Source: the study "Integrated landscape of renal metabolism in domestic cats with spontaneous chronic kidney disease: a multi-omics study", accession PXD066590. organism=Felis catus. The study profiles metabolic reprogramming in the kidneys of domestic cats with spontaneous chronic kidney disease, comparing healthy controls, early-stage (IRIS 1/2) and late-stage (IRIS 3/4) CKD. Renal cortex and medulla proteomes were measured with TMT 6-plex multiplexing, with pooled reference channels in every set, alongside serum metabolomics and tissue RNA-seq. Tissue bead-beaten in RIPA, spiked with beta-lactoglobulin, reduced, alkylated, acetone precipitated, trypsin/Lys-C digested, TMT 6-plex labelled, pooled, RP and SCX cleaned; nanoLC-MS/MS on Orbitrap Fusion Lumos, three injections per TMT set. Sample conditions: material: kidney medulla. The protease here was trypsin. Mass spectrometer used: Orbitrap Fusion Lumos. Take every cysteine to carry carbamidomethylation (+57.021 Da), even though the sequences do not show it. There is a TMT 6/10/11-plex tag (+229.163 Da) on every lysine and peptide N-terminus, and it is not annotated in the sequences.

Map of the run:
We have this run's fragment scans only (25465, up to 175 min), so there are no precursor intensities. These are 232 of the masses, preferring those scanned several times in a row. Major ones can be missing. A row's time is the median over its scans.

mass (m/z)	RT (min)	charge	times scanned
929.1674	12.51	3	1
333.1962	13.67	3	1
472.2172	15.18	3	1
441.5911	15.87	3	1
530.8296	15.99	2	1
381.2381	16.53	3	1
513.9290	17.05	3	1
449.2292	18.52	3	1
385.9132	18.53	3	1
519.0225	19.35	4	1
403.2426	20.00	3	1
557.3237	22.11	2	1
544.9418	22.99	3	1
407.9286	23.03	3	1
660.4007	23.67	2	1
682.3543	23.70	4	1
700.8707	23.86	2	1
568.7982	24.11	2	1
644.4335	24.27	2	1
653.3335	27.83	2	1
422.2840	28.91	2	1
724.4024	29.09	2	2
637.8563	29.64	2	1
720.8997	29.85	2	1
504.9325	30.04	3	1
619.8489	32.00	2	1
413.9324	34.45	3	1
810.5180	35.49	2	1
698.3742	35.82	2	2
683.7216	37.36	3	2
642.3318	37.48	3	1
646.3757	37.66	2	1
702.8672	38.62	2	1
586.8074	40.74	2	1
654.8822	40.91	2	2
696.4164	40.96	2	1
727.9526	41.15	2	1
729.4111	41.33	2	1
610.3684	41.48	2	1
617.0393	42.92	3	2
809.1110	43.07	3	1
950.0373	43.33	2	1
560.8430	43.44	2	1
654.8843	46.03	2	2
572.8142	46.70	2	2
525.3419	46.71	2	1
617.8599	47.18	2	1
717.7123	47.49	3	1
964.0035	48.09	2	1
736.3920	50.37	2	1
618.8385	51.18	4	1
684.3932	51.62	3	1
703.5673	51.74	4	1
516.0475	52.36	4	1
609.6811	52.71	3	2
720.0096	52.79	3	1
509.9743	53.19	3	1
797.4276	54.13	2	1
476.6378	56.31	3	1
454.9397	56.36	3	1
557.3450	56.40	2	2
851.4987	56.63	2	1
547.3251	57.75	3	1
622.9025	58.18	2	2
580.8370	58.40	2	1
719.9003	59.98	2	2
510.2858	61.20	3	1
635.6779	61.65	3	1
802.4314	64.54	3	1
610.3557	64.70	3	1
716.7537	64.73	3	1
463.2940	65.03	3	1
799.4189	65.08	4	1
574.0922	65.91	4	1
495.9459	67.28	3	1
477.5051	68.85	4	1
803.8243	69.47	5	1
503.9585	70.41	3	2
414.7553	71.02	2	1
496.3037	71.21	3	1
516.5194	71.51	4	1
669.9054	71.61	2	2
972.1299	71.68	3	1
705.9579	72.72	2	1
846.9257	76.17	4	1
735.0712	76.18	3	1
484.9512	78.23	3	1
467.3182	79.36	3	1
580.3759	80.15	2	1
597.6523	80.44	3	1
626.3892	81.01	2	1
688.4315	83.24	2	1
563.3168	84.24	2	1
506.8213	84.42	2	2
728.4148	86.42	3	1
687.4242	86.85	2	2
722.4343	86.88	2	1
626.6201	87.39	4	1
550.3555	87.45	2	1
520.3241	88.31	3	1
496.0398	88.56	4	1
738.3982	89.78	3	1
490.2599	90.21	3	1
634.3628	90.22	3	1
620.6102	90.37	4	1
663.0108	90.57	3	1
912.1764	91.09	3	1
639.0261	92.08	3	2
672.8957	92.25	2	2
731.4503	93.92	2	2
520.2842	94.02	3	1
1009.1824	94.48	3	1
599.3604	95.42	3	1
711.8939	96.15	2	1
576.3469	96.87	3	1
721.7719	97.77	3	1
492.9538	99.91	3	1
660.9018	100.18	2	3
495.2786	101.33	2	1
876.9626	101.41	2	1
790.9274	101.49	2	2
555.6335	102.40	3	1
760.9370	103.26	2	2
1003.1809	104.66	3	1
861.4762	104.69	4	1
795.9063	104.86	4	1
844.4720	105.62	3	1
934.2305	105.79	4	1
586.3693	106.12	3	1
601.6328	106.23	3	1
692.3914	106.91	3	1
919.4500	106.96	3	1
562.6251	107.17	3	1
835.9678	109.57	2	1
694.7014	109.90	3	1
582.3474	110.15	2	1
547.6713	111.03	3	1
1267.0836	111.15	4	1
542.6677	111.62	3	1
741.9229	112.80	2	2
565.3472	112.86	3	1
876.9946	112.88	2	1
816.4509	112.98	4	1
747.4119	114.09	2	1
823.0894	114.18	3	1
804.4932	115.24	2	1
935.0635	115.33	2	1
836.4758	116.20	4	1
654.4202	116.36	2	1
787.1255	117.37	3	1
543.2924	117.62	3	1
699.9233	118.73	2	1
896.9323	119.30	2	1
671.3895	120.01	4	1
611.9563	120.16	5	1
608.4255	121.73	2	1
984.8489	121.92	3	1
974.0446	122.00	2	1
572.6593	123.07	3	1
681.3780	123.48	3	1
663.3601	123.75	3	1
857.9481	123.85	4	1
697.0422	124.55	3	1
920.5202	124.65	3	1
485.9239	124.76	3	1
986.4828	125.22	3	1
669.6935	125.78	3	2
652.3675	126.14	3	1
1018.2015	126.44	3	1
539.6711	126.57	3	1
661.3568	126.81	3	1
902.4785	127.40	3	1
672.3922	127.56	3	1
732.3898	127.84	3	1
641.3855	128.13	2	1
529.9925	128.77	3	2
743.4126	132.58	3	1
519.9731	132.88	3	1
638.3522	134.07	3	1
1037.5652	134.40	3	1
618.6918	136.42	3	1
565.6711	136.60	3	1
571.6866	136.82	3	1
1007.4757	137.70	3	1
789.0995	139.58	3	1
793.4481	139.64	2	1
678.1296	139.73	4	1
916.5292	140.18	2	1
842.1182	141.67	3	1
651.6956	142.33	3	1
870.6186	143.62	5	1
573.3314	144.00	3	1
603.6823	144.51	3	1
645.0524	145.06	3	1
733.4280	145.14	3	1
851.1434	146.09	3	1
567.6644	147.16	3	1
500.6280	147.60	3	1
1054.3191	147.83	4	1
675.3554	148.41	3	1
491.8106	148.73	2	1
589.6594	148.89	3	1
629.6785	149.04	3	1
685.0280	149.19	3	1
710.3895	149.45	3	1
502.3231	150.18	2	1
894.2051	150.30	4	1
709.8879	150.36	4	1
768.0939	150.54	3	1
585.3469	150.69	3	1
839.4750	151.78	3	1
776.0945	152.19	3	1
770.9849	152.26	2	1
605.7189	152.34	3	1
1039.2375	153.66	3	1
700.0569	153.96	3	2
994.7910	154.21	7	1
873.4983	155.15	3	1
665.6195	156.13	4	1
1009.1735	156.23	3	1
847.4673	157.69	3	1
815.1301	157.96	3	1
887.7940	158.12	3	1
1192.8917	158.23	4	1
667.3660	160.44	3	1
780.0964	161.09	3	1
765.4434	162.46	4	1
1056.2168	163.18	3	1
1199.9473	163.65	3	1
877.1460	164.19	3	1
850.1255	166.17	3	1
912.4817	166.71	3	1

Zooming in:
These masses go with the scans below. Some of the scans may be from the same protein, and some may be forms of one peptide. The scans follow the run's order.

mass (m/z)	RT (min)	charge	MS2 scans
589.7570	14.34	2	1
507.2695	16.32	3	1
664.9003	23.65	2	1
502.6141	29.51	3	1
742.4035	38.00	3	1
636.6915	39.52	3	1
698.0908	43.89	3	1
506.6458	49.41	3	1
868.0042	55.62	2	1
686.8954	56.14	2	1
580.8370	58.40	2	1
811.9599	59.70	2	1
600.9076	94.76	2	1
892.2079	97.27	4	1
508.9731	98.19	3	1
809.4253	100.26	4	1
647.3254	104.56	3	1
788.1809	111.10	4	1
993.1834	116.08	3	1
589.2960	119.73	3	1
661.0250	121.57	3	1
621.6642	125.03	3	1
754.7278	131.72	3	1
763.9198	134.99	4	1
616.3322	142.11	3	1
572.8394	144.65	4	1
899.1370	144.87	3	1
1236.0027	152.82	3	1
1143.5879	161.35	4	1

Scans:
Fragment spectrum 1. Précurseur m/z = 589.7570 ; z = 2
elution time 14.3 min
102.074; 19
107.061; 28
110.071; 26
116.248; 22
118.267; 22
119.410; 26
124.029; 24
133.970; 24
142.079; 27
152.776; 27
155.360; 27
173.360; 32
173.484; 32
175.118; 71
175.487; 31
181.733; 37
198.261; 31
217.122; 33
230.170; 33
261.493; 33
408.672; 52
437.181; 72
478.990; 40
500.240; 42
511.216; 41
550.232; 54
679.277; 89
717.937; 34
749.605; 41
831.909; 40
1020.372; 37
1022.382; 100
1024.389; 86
Rank 1: CCEHGMR - 95%
Protein: Complement C3 (C3, A0ABI8ASN1)
Fragment matches:
- y1, 175.12
- y4, 500.24
- b2, 550.23
- b3, 679.28
- b4(2+), 408.67
- b5(2+), 437.18
- Imm-H, 110.07
- tag ion, 230.17

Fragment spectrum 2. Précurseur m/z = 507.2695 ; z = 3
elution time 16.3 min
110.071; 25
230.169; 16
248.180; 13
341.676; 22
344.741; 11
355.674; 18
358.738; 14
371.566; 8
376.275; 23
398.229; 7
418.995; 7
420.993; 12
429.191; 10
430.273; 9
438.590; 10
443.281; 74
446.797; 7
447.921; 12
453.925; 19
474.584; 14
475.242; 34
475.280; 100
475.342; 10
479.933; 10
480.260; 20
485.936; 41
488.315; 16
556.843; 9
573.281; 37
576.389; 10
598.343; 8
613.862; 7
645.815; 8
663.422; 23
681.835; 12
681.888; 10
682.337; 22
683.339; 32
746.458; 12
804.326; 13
Rank 1: DNNHM[Oxidation]STVK - 99%
Protein: Complement C3 (C3, A0ABI8ASN1)
Fragment matches:
- y1, 376.28
- y2, 475.34
- y3, 576.39
- y4, 663.42
- b3, 573.28
- b4(2+), 355.67
- b5(2+), 429.19
- y5-64, 746.46
- prec-64(3+), 485.94
- Imm-H, 110.07
- tag ion, 230.17

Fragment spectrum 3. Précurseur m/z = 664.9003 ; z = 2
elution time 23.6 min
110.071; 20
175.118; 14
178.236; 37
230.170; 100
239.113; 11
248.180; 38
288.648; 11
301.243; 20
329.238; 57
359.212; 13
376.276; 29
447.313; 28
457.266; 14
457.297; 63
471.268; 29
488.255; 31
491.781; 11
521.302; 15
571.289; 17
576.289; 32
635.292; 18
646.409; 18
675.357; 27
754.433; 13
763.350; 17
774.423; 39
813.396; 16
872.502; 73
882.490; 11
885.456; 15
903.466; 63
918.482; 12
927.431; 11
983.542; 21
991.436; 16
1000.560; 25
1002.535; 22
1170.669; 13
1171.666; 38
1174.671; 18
Rank 1: VQPEAQAK - 99%
Protein: Proteasome activator complex subunit 1 (PSME1, A0ABI7ZZE2)
Fragment matches:
- y1, 376.28
- y2, 447.31
- y4, 646.41
- y6, 872.50
- y7, 1000.56
- b1, 329.24
- b2, 457.30
- b5, 754.43
- b6, 882.49
- y7-17, 983.54
- y7-18(2+), 491.78
- a1, 301.24
- tag ion, 230.17
Probable second peptide in the scan: EEM[Oxidation]QNNVEVVHTYR, 3+, precursor 664.99. Ions: y1 175.12, b2 488.26, y4 576.29, b3 635.29, y5 675.36, b4 763.35, y6 774.42, y7 903.47, b6 991.44, y8 1002.54

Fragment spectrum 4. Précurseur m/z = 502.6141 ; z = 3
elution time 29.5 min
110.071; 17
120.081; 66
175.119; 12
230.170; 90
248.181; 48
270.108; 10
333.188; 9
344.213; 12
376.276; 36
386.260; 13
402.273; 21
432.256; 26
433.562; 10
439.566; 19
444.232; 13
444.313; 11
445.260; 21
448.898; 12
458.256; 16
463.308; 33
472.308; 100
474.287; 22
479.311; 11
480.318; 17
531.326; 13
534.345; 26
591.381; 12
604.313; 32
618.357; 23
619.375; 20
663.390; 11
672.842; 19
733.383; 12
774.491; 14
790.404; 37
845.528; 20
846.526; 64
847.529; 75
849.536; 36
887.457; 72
Rank 1: unidentified

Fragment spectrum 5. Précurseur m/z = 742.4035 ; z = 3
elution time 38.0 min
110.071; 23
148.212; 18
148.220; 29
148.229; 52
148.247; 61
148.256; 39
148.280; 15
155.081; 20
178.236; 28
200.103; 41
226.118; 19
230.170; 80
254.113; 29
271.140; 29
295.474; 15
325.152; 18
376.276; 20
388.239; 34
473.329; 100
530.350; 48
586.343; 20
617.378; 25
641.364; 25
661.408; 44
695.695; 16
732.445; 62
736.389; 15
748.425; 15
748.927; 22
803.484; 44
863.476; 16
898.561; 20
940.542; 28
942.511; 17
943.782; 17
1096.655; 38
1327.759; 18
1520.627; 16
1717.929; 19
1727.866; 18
Rank 1: unidentified

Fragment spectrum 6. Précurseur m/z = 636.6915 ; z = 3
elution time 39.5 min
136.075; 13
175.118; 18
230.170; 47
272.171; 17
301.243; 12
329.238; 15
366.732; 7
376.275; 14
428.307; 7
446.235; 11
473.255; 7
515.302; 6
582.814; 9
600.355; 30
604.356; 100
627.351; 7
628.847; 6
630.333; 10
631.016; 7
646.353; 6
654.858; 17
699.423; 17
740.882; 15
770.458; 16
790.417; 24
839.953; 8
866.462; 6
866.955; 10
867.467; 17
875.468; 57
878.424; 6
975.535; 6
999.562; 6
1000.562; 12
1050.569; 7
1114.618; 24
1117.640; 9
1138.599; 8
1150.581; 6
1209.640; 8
Rank 1: VVGDVAYNEAKER - 99%
Protein: C-1-tetrahydrofolate synthase, cytoplasmic (MTHFD1, A0ABI8A560)
Fragment matches:
- y1, 175.12
- y4(2+), 366.73
- y6, 975.54
- y7, 1138.60
- y8, 1209.64
- y9(2+), 654.86
- y11(2+), 740.88
- y12(2+), 790.42
- b1, 329.24
- b2, 428.31
- b4, 600.36
- b5, 699.42
- b6, 770.46
- a1, 301.24
- prec-17(3+), 631.02
- Imm-Y, 136.08
- tag ion, 230.17

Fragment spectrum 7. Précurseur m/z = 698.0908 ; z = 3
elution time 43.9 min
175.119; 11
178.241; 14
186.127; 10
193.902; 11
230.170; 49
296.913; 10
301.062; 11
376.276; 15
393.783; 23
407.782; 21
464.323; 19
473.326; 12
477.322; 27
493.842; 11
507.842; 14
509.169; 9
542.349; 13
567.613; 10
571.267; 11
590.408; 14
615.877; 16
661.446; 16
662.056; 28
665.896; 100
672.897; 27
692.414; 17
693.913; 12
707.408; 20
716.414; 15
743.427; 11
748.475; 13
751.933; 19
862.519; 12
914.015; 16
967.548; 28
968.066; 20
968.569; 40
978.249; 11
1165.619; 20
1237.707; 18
Rank 1: KQVLSSENSALTK - 99%
Protein: Complement C3 (C3, A0ABI8ASN1)
Fragment matches:
- y1, 376.28
- y2, 477.32
- y3, 590.41
- y4, 661.45
- y5, 748.48
- y6, 862.52
- y9, 1165.62
- b3(2+), 407.78
- b4(2+), 464.32
- b5(2+), 507.84
- b7(2+), 615.88
- b8(2+), 672.90
- b9(2+), 716.41
- b10(2+), 751.93
- b6-18(2+), 542.35
- b9-18(2+), 707.41
- prec-17(3+), 692.41
- tag ion, 230.17

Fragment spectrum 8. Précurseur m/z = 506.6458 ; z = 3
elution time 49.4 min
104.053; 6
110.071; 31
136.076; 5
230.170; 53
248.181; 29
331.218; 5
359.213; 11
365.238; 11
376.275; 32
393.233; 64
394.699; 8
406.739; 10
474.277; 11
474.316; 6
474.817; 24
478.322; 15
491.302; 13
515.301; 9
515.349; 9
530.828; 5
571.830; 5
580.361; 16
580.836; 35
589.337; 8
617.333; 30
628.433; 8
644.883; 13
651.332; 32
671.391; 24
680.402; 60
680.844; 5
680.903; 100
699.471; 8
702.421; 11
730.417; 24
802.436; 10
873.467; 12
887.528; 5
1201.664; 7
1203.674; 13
Rank 1: EVGVGMALRK - 99%
Protein: Fatty acid binding protein 5 (A0ABI7W789)
Fragment matches:
- y1, 376.28
- y8(2+), 530.83
- y9(2+), 580.36
- b1, 359.21
- b3, 515.30
- b5, 671.39
- b6, 802.44
- b7, 873.47
- b9(2+), 571.83
- y2-17, 515.35
- y3-17, 628.43
- y4-17, 699.47
- y6-17, 887.53
- a1, 331.22
- Imm-M, 104.05
- tag ion, 230.17

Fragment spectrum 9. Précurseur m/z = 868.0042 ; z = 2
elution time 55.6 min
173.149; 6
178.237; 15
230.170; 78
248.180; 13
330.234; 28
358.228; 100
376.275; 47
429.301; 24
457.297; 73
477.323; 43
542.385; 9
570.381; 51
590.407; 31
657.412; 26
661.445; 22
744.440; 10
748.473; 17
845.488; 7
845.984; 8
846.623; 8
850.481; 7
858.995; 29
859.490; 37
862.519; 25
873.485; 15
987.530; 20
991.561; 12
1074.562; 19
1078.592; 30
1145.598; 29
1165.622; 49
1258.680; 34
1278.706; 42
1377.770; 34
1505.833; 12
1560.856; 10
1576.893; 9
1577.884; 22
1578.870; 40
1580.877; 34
Compared with scan 7, this peptide measures about 357.26 Da lighter. The peaks in common include scan 7's y1, y2, y3, y4, y5, y6 and y9.
Rank 1: QVLSSENSALTK - 99%
Protein: Complement C3 (C3, A0ABI8ASN1)
Fragment matches:
- y1, 376.28
- y2, 477.32
- y3, 590.41
- y4, 661.45
- y5, 748.47
- y6, 862.52
- y7, 991.56
- y8, 1078.59
- y9, 1165.62
- y10, 1278.71
- y11, 1377.77
- b1, 358.23
- b2, 457.30
- b3, 570.38
- b4, 657.41
- b5, 744.44
- b6, 873.49
- b7, 987.53
- b8, 1074.56
- b9, 1145.60
- b10, 1258.68
- y6-17, 845.49
- a1, 330.23
- a2, 429.30
- a3, 542.39
- prec-18(2+), 859.00
- prec-17(2+), 859.49
- tag ion, 230.17

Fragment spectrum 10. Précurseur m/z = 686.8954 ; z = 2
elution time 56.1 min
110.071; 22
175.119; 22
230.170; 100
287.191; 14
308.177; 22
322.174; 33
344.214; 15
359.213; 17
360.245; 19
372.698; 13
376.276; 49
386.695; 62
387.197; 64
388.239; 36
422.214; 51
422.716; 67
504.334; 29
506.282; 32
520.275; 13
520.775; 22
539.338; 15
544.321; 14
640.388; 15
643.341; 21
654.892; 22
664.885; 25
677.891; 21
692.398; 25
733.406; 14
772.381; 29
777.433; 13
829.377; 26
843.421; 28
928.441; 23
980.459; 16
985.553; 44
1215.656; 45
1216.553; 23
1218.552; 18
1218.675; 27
Rank 1: GTPTFTYK - 99%
Protein: Syntaxin binding protein 2 (STXBP2, A0ABI8ABW8)
Fragment matches:
- y1, 376.28
- y2, 539.34
- y3, 640.39
- y6, 985.55
- b1, 287.19
- b2, 388.24
- b5, 733.41
- a2, 360.25
- prec-18(2+), 677.89
- tag ion, 230.17
Probable second peptide in the scan: EFHEAITCM[Oxidation]GMQK, 3+, precursor 686.01. Ions: y2 504.33, b2 506.28, b3 643.34, y4 692.40, b4 772.38, b5 843.42

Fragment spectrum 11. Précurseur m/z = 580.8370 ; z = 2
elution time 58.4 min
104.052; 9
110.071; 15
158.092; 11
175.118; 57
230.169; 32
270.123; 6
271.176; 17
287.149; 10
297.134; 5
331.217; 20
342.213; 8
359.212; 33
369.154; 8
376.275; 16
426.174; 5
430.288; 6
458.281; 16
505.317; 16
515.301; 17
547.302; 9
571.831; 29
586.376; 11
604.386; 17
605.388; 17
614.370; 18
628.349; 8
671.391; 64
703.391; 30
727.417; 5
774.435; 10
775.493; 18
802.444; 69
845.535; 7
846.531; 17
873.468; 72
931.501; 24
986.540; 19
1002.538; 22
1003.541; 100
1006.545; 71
Against scan 8, this peptide measures about 357.26 Da lighter. Shared peaks include scan 8's b1, b3, b5 and b7.
Rank 1: EVGVGMALR - 99%
Protein: Fatty acid binding protein 5 (A0ABI7W789)
Fragment matches:
- y1, 175.12
- y5, 547.30
- y7, 703.39
- b1, 359.21
- b2, 458.28
- b3, 515.30
- b4, 614.37
- b5, 671.39
- b7, 873.47
- y1-17, 158.09
- y2-17, 271.18
- y3-17, 342.21
- a1, 331.22
- a2, 430.29
- a4, 586.38
- prec-18(2+), 571.83
- Imm-M, 104.05
- tag ion, 230.17

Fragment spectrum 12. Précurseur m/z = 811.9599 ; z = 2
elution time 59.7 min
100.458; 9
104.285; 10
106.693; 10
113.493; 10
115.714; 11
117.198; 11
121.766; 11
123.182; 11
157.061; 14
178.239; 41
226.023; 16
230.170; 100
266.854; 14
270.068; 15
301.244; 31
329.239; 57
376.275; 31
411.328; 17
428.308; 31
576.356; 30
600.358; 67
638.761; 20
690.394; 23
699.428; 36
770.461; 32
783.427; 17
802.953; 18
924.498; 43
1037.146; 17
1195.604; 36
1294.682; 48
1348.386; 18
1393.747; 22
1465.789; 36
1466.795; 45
Relative to scan 6, this peptide measures about 285.15 Da lighter. Recurring here: that scan's b1, b2, b4, b5 and b6. Shifted by that mass: scan 6's y6 to 690.39 (y4 here), y8 to 924.50 (y6 here).
Rank 1: VVGDVAYNEAK - 99%
Protein: C-1-tetrahydrofolate synthase, cytoplasmic (MTHFD1, A0ABI8A560)
Fragment matches:
- y1, 376.28
- y3, 576.36
- y4, 690.39
- y6, 924.50
- y10, 1294.68
- b1, 329.24
- b2, 428.31
- b4, 600.36
- b5, 699.43
- b6, 770.46
- a1, 301.24
- prec-18(2+), 802.95
- tag ion, 230.17

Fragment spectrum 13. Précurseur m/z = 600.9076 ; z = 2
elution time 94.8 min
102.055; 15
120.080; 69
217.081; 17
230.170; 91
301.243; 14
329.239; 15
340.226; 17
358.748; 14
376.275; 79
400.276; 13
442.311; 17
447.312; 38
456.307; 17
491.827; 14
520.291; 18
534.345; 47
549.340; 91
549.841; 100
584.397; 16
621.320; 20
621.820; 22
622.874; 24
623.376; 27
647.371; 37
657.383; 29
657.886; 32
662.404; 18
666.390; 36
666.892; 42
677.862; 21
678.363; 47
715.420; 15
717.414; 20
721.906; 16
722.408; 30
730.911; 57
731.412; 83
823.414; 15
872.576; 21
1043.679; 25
Rank 1: VAALLQK - 90%
Protein: Bleomycin hydrolase (BLMH, A0ABI8A9U7)
Fragment matches:
- y1, 376.28
- y6, 872.58
- b1, 329.24
- b2, 400.28
- b4, 584.40
- a1, 301.24
- tag ion, 230.17

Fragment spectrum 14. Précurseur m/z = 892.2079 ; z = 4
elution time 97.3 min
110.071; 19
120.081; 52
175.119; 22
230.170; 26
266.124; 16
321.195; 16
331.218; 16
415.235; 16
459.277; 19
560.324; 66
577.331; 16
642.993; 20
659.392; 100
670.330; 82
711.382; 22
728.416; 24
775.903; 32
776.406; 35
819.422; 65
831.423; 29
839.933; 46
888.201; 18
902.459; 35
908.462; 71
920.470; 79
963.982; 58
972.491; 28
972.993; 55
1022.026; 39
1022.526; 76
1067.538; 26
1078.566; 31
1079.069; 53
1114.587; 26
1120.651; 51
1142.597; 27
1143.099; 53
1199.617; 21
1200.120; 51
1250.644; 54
Rank 1: TQTVCTFTNGALVQHQEWDGKESTITR - 99%
Protein: Fatty acid binding protein 5 (A0ABI7W789)
Fragment matches:
- y1, 175.12
- y5, 577.33
- y8, 1120.65
- y10(2+), 711.38
- y11(2+), 775.90
- y12(2+), 839.93
- y13(2+), 908.46
- y14(2+), 972.49
- y15(2+), 1022.03
- y16(2+), 1078.57
- y18(2+), 1142.60
- y19(2+), 1199.62
- b1, 331.22
- b2, 459.28
- b3, 560.32
- b4, 659.39
- b5, 819.42
- b6, 920.47
- b7, 1067.54
- y12-17(2+), 831.42
- y14-17(2+), 963.98
- b6-18, 902.46
- int. QH, 266.12
- Imm-H, 110.07
- Imm-F, 120.08
- tag ion, 230.17
- y11(2+) M+1, 776.41
- y14(2+) M+1, 972.99
- y15(2+) M+1, 1022.53
- y16(2+) M+1, 1079.07
- y18(2+) M+1, 1143.10
- y19(2+) M+1, 1200.12

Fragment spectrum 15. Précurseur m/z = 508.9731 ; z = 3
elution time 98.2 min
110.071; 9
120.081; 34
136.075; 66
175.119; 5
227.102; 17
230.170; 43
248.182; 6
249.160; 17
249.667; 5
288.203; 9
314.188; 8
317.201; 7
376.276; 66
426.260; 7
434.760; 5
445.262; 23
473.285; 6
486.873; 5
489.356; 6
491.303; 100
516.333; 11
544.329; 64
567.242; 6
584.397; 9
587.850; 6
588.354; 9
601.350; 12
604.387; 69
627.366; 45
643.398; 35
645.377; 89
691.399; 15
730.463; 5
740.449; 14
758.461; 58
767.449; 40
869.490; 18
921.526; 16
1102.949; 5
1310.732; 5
Rank 1: NTVTIYLDK - 99%
Protein: a variant or close relative of Complement C3 (C3, A0ABI8ASN1)
Fragment matches:
- y1, 376.28
- y2, 491.30
- y3, 604.39
- y4, 767.45
- b2, 445.26
- b3, 544.33
- b4, 645.38
- b5, 758.46
- b6, 921.53
- b4-18, 627.37
- b5-18, 740.45
- a3, 516.33
- a5, 730.46
- Imm-Y, 136.08
- tag ion, 230.17

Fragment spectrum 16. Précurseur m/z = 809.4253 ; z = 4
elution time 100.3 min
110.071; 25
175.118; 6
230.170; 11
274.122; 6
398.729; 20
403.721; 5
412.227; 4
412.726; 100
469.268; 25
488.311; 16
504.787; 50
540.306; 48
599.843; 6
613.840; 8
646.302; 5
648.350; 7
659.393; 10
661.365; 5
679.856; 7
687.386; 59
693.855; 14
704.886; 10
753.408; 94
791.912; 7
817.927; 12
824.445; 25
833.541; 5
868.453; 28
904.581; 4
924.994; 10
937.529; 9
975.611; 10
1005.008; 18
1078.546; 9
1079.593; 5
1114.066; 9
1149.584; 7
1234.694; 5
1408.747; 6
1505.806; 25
Rank 1: LASGEHIAAFCLTEPSSGSDAASIKTR - 99%
Protein: Acyl-CoA dehydrogenase family member 9 (ACAD9, A0ABI7WV79)
Fragment matches:
- y1, 175.12
- y5, 833.54
- y6, 904.58
- y7, 975.61
- y7(2+), 488.31
- y10, 1234.69
- y11(2+), 661.37
- y12, 1408.75
- y12(2+), 704.89
- y13, 1505.81
- y13(2+), 753.41
- y14(2+), 817.93
- y15(2+), 868.45
- y16(2+), 924.99
- y17(2+), 1005.01
- y18(2+), 1078.55
- y19(2+), 1114.07
- y20(2+), 1149.58
- b5, 687.39
- b6, 824.45
- b6(2+), 412.73
- b7, 937.53
- b7(2+), 469.27
- b8(2+), 504.79
- b9, 1079.59
- b9(2+), 540.31
- b10(2+), 613.84
- b11(2+), 693.86
- b6-18(2+), 403.72
- b13-18(2+), 791.91
- a5, 659.39
- int. CL, 274.12
- Imm-H, 110.07
- tag ion, 230.17

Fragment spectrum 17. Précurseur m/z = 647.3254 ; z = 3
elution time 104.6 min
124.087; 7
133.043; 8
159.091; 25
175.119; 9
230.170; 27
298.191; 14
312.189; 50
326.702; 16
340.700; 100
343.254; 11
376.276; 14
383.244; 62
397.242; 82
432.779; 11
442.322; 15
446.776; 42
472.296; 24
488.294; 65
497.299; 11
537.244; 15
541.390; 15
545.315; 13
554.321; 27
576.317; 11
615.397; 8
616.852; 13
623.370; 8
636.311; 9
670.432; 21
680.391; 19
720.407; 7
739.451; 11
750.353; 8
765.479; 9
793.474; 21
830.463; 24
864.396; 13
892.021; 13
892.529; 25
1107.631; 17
Rank 1: LVVECVM[Oxidation]NNVTCTR - 99%
Protein: Fatty acid binding protein 5 (A0ABI7W789)
Fragment matches:
- y1, 175.12
- y4, 537.24
- y5, 636.31
- y6, 750.35
- y7, 864.40
- b1, 343.25
- b2, 442.32
- b3, 541.39
- b4, 670.43
- b5, 830.46
- Imm-C(cam), 133.04
- tag ion, 230.17

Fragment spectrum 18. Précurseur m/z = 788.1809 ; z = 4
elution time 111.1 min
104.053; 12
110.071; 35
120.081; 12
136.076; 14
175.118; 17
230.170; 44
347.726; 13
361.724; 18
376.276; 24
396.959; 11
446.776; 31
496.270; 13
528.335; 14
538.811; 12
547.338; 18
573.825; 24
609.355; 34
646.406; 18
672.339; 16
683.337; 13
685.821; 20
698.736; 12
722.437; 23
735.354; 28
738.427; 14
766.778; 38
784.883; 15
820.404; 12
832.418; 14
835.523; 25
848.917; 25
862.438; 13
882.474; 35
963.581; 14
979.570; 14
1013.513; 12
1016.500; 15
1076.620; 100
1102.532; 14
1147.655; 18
Rank 1: HELLLGAAGSGPGAGQQQTAPGALLQAGPPR - 90%
Protein: Uncharacterized protein (SNRNP40, A0ABI7YRE4)
Fragment matches:
- y1, 175.12
- y7, 738.43
- y10, 979.57
- y11, 1076.62
- y11(2+), 538.81
- y12, 1147.66
- b2, 496.27
- b3, 609.36
- b4, 722.44
- b4(2+), 361.72
- b5, 835.52
- b6(2+), 446.78
- b7, 963.58
- Imm-H, 110.07
- tag ion, 230.17

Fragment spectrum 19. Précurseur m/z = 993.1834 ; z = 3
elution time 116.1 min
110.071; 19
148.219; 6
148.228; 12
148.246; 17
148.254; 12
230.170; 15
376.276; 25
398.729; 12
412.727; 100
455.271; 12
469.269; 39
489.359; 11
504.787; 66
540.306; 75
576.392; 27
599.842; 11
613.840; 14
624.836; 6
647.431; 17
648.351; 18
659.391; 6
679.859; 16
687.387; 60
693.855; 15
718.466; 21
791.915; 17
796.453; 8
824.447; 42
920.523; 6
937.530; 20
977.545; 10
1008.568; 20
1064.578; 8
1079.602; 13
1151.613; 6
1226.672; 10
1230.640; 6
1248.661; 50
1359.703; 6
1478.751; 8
Against scan 16, this peptide measures about 257.14 Da lighter. Shared peaks include scan 16's b6(2+), b7, b7(2+), b8(2+), b9, b9(2+), b10(2+) and b11(2+). Moved by the same mass: scan 16's y5 to 576.39 (y3 here), y6 to 647.43 (y4 here), y7 to 718.47 (y5 here), y10 to 977.55 (y8 here), y12 to 1151.61 (y10 here).
Rank 1: LASGEHIAAFCLTEPSSGSDAASIK - 99%
Protein: Acyl-CoA dehydrogenase family member 9 (ACAD9, A0ABI7WV79)
Fragment matches:
- y1, 376.28
- y2, 489.36
- y3, 576.39
- y4, 647.43
- y5, 718.47
- y7, 920.52
- y8, 977.55
- y9, 1064.58
- y10, 1151.61
- y11, 1248.66
- y11(2+), 624.84
- y13, 1478.75
- b5, 687.39
- b6, 824.45
- b6(2+), 412.73
- b7, 937.53
- b7(2+), 469.27
- b8, 1008.57
- b8(2+), 504.79
- b9, 1079.60
- b9(2+), 540.31
- b10, 1226.67
- b10(2+), 613.84
- b11(2+), 693.86
- y12-18, 1359.70
- b13-18(2+), 791.92
- a5, 659.39
- a6, 796.45
- Imm-H, 110.07
- tag ion, 230.17

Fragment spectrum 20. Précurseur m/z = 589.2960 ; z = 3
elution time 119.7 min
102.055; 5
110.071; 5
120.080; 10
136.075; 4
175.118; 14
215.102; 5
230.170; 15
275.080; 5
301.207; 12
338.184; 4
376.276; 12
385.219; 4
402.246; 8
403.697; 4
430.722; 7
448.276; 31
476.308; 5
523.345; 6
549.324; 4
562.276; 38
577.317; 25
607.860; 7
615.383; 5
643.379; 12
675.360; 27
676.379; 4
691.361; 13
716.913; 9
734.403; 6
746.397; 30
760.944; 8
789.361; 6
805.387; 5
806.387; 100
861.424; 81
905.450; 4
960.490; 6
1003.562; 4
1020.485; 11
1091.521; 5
Rank 1: AFQ[Deamidated]NDVDALCNLR - 95%
Protein: Propionyl-CoA carboxylase beta chain, mitochondrial (PCCB, A0ABI7ZI80)
Fragment matches:
- y1, 175.12
- y3, 402.25
- y4, 562.28
- y5, 675.36
- y5(2+), 338.18
- y6, 746.40
- y7, 861.42
- y8, 960.49
- b1, 301.21
- b2, 448.28
- b3, 577.32
- b4, 691.36
- b5, 806.39
- b6, 905.45
- b7, 1020.49
- b8, 1091.52
- y3-17, 385.22
- b5-17, 789.36
- a3, 549.32
- int. DV, 215.10
- int. CN, 275.08
- Imm-F, 120.08
- tag ion, 230.17

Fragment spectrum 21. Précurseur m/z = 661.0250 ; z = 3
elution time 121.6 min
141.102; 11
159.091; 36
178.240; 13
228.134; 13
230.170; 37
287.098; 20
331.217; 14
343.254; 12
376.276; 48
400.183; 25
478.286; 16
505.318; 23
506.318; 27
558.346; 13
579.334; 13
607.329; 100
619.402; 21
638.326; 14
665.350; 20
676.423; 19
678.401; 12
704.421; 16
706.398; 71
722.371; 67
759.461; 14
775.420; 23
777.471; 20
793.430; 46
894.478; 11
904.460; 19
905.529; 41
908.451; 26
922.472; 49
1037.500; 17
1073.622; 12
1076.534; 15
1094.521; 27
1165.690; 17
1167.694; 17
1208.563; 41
Rank 1: YLLGTQPAWGCEK - 98%
Protein: Alpha-MPP (PMPCA, A0ABI8A4T2)
Fragment matches:
- y1, 376.28
- y2, 505.32
- y3, 665.35
- y4, 722.37
- y5, 908.45
- y7, 1076.53
- b2, 506.32
- b3, 619.40
- b4, 676.42
- b5, 777.47
- b6, 905.53
- b8, 1073.62
- b5-18, 759.46
- Imm-W, 159.09
- tag ion, 230.17

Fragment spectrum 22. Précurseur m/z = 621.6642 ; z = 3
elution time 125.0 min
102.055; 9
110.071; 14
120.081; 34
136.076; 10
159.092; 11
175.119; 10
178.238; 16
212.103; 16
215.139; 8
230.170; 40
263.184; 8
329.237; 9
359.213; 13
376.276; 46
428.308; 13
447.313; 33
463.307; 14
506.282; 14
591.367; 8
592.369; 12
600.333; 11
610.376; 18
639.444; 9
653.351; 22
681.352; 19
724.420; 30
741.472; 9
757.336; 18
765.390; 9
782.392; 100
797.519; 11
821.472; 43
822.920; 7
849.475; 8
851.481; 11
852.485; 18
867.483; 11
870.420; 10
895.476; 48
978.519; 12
Rank 1: EFFEIM[Oxidation]PNYAK - 99%
Protein: Propionyl-CoA carboxylase beta chain, mitochondrial (PCCB, A0ABI7ZI80)
Fragment matches:
- y1, 376.28
- y2, 447.31
- y3, 610.38
- y4, 724.42
- y5, 821.47
- b1, 359.21
- b2, 506.28
- b3, 653.35
- b4, 782.39
- b5, 895.48
- y3-18, 592.37
- b6-64, 978.52
- a5, 867.48
- prec-64(3+), 600.33
- int. PN, 212.10
- Imm-E, 102.06
- Imm-F, 120.08
- Imm-Y, 136.08
- tag ion, 230.17

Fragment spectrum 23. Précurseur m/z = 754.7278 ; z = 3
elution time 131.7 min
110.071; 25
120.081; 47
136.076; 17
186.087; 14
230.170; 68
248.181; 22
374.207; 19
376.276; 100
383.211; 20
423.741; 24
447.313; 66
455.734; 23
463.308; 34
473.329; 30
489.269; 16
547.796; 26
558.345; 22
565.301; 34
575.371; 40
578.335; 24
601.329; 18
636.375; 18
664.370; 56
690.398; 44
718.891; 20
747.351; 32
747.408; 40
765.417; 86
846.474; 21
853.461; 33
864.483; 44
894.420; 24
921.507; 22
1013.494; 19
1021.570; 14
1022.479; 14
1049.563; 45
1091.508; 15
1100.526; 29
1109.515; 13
Rank 1: GMFVTVGQLSCYDQAK - 99%
Protein: Large ribosomal subunit protein bL12 oligomerization domain-containing protein (MRPL12, A0ABI7ZN58)
Fragment matches:
- y1, 376.28
- y2, 447.31
- y3, 575.37
- y4, 690.40
- y5, 853.46
- y6, 1013.49
- y7, 1100.53
- b3, 565.30
- b4, 664.37
- b5, 765.42
- b6, 864.48
- b7, 921.51
- b8, 1049.56
- y3-17, 558.35
- b5-18, 747.41
- b6-18, 846.47
- a4, 636.38
- a8, 1021.57
- int. GQ, 186.09
- Imm-F, 120.08
- Imm-Y, 136.08
- tag ion, 230.17

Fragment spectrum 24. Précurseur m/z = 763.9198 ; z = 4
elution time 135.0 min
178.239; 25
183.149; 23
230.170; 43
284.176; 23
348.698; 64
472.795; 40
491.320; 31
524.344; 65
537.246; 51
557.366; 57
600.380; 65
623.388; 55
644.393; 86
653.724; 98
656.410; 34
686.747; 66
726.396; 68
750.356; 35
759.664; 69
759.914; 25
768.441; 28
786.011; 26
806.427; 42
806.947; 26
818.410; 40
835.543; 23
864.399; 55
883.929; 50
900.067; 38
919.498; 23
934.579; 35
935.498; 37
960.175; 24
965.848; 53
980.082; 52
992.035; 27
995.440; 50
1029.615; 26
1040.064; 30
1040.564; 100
Compared with scan 17, the neutral mass is about 1112.70 Da heavier. Recurring here: that scan's y4, y6 and y7.
Rank 1: KLEDGKLVVECVMNNVTCTR - 99%
Protein: Fatty acid binding protein 5 (A0ABI7W789)
Fragment matches:
- y4, 537.25
- y6, 750.36
- y7, 864.40
- y8, 995.44
- b4(2+), 472.80
- b7(3+), 491.32
- b8(2+), 786.01
- b8(3+), 524.34
- b9(2+), 835.54
- b9(3+), 557.37
- b10(2+), 900.07
- b10(3+), 600.38
- b11(2+), 980.08
- b11(3+), 653.72
- b12(2+), 1029.62
- b12(3+), 686.75
- b14(3+), 768.44
- prec-17(4+), 759.66
- tag ion, 230.17
- prec-17(4+) M+1, 759.91

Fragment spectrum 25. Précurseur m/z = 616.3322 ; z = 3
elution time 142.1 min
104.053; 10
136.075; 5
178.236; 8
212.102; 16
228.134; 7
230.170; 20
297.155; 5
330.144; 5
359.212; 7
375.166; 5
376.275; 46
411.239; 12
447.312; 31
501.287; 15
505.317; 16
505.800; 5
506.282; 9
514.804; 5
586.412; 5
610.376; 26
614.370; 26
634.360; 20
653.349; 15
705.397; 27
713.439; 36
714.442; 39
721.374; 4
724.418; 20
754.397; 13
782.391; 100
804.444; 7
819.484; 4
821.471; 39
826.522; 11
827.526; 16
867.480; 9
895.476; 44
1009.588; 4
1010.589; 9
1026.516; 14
Relative to scan 22, this peptide measures about 16.00 Da lighter. The peaks in common include scan 22's b3, b4, b5, y1, y2, y3, y4 and y5.
Rank 1: EFFEIMPNYAK - 99%
Protein: Propionyl-CoA carboxylase beta chain, mitochondrial (PCCB, A0ABI7ZI80)
Fragment matches:
- y1, 376.28
- y2, 447.31
- y3, 610.38
- y4, 724.42
- y5, 821.47
- y5(2+), 411.24
- b1, 359.21
- b2, 506.28
- b3, 653.35
- b4, 782.39
- b5, 895.48
- b6, 1026.52
- y5-17, 804.44
- a4, 754.40
- a5, 867.48
- int. PN, 212.10
- int. PNY, 375.17
- Imm-M, 104.05
- Imm-Y, 136.08
- tag ion, 230.17
Probable second peptide in the scan: GVDLVLNSLAEEK, 3+, precursor 615.70. Ions: b3 501.29, y2 505.32, b4 614.37, y3 634.36, y4 705.40, b5 713.44, b6 826.52

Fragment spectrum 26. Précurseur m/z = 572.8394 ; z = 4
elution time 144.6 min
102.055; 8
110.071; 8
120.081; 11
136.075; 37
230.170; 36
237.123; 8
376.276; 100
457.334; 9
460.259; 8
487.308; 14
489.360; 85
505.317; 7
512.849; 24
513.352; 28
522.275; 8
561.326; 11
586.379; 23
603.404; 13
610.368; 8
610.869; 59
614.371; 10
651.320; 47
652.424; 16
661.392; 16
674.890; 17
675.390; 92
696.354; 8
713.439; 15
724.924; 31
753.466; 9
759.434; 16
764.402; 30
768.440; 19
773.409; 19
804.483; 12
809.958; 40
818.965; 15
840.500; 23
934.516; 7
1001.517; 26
Rank 1: YEEIVKEVSTYIK - 99%
Protein: Elongation factor 1-alpha 1 (EEF1A1, Q66RN5)
Fragment matches:
- y1, 376.28
- y2, 489.36
- y3, 652.42
- y4, 753.47
- y5, 840.50
- y8(2+), 713.44
- b2, 522.28
- b3, 651.32
- b4, 764.40
- b6(2+), 610.87
- b7(2+), 675.39
- b8(2+), 724.92
- b9(2+), 768.44
- b10(2+), 818.97
- b9-18(2+), 759.43
- b10-18(2+), 809.96
- int. VK, 457.33
- int. KE, 487.31
- int. VKE, 586.38
- Imm-E, 102.06
- Imm-Y, 136.08
- tag ion, 230.17

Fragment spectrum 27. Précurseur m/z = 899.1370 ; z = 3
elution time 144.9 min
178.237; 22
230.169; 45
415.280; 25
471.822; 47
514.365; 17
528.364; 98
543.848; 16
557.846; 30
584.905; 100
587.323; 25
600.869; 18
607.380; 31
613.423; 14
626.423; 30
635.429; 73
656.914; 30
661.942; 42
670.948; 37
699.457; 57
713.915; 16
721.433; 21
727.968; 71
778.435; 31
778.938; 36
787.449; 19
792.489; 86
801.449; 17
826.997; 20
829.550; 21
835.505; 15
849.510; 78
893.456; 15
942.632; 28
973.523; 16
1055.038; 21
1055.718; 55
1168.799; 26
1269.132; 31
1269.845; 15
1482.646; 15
Relative to scan 24, the neutral mass is about 357.26 Da lighter. Moved by the same mass, divided by the ion's charge: that scan's b8(2+) to 607.38 (b7(2+) here), b9(2+) to 656.91 (b8(2+) here), b10(2+) to 721.43 (b9(2+) here), b11(2+) to 801.45 (b10(2+) here).
Rank 1: LEDGKLVVECVMNNVTCTR - 90%
Protein: Fatty acid binding protein 5 (A0ABI7W789)
Fragment matches:
- y12, 1482.65
- y16(2+), 1055.04
- b3, 587.32
- b6(2+), 557.85
- b7(2+), 607.38
- b8(2+), 656.91
- b9(2+), 721.43
- b10(2+), 801.45
- b13(2+), 973.52
- prec-17(3+), 893.46
- tag ion, 230.17

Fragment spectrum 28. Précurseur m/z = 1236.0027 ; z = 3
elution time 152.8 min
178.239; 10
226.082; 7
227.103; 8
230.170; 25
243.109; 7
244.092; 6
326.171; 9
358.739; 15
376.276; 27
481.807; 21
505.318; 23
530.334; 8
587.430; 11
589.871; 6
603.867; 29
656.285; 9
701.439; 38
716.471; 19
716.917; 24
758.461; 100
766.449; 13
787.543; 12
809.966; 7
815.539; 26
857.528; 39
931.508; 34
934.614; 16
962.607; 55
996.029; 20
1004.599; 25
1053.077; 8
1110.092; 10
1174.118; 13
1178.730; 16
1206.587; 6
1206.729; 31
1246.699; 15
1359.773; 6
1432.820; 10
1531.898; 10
Rank 1: KEVFPFPEVSQDELNEINQFVGPVEK - 99%
Protein: Acyl-CoA dehydrogenase family member 9 (ACAD9, A0ABI7WV79)
Fragment matches:
- y1, 376.28
- y2, 505.32
- y4, 701.44
- y5, 758.46
- y6, 857.53
- y7, 1004.60
- y9, 1246.70
- y10, 1359.77
- b1, 587.43
- b2, 716.47
- b2(2+), 358.74
- b3, 815.54
- b4, 962.61
- b4(2+), 481.81
- b5(2+), 530.33
- b6, 1206.73
- b6(2+), 603.87
- b8, 1432.82
- b8(2+), 716.92
- b9, 1531.90
- b9(2+), 766.45
- b10(2+), 809.97
- b12(2+), 931.51
- b13(2+), 996.03
- b16(2+), 1174.12
- a3, 787.54
- a4, 934.61
- a6, 1178.73
- int. PE, 227.10
- int. NQ, 243.11
- int. QD, 244.09
- int. PEV, 326.17
- int. PEVSQD, 656.29
- tag ion, 230.17

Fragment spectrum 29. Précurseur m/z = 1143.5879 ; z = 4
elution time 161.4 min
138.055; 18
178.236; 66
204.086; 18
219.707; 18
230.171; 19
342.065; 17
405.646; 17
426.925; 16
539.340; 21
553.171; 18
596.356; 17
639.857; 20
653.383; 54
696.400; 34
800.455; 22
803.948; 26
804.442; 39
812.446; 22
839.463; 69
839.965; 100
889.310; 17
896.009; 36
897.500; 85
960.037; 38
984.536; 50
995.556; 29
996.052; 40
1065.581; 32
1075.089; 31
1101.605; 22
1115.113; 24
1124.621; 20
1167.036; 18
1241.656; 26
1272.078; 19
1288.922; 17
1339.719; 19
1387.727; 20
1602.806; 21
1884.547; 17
Rank 1: DLDKANYLSQALQAGTVWVNCYDVFGAQSPFGGYK selected as M+1 - 85%
Protein: Aldehyde dehydrogenase domain-containing protein (ALDH2, A0ABI8ADG5)
Fragment matches:
- y2, 539.34
- y3, 596.36
- y4, 653.38
- y5, 800.46
- y6, 897.50
- y7, 984.54
- y11, 1387.73
- b7(2+), 639.86
- b8(2+), 696.40
- b10(2+), 803.95
- b11(2+), 839.46
- b12(2+), 896.01
- b13(2+), 960.04
- b14(2+), 995.56
- b16-18(2+), 1065.58
- b17-18(2+), 1115.11
- int. NCYD, 553.17
- tag ion, 230.17
- b10(2+) M+1, 804.44
- b11(2+) M+1, 839.97
- b14(2+) M+1, 996.05

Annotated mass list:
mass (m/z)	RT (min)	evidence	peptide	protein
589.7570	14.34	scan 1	CCEHGMR	Complement C3 (A0ABI8ASN1)
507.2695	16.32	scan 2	DNNHM[Oxidation]STVK	Complement C3 (A0ABI8ASN1)
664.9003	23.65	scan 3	VQPEAQAK	PSME1
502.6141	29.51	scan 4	unknown	-
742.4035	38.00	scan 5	unknown	-
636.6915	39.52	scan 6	VVGDVAYNEAKER	MTHFD1
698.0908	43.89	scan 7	KQVLSSENSALTK	Complement C3 (A0ABI8ASN1)
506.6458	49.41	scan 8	EVGVGMALRK	Fatty acid binding protein 5 (A0ABI7W789)
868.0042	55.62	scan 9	QVLSSENSALTK	Complement C3 (A0ABI8ASN1)
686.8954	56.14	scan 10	GTPTFTYK	STXBP2
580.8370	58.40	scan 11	EVGVGMALR	Fatty acid binding protein 5 (A0ABI7W789)
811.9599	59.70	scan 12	VVGDVAYNEAK	MTHFD1
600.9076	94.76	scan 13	VAALLQK	BLMH
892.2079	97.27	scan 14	TQTVCTFTNGALVQHQEWDGKESTITR	Fatty acid binding protein 5 (A0ABI7W789)
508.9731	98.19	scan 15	NTVTIYLDK	a variant or close relative of Complement C3 (A0ABI8ASN1)
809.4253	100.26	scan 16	LASGEHIAAFCLTEPSSGSDAASIKTR	ACAD9
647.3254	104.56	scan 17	LVVECVM[Oxidation]NNVTCTR	Fatty acid binding protein 5 (A0ABI7W789)
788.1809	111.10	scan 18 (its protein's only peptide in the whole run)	HELLLGAAGSGPGAGQQQTAPGALLQAGPPR	SNRNP40 (rests on one peptide)
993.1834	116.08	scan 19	LASGEHIAAFCLTEPSSGSDAASIK	ACAD9
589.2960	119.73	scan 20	AFQ[Deamidated]NDVDALCNLR	PCCB
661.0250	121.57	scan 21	YLLGTQPAWGCEK	PMPCA
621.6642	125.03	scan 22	EFFEIM[Oxidation]PNYAK	PCCB
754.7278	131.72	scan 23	GMFVTVGQLSCYDQAK	MRPL12
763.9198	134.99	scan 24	KLEDGKLVVECVMNNVTCTR	Fatty acid binding protein 5 (A0ABI7W789)
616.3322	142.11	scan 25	EFFEIMPNYAK	PCCB
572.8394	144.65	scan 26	YEEIVKEVSTYIK	EEF1A1
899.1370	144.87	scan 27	LEDGKLVVECVMNNVTCTR	Fatty acid binding protein 5 (A0ABI7W789)
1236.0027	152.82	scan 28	KEVFPFPEVSQDELNEINQFVGPVEK	ACAD9
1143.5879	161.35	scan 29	DLDKANYLSQALQAGTVWVNCYDVFGAQSPFGGYK selected as M+1	ALDH2

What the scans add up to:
- Scans 1, 2, 7, 9 and 15: 5 peptides of Complement C3 (C3, A0ABI8ASN1) or of its close relatives.
- Scans 6 and 12: 2 peptides of C-1-tetrahydrofolate synthase, cytoplasmic (MTHFD1, A0ABI8A560). These scans cover residues 252-264 of its 935 residues.
- Scans 8, 11, 14, 17, 24 and 27: 6 peptides of Fatty acid binding protein 5 (A0ABI7W789). These scans cover residues 220-229 and 278-324 of its 330 residues.
- Scans 16, 19 and 28: 3 peptides of Acyl-CoA dehydrogenase family member 9 (ACAD9, A0ABI7WV79). These scans cover residues 51-76 and 169-195 of its 621 residues.
- Scans 20, 22 and 25: 2 peptides of Propionyl-CoA carboxylase beta chain, mitochondrial (PCCB, A0ABI7ZI80). These scans cover residues 260-272 and 328-338 of its 539 residues.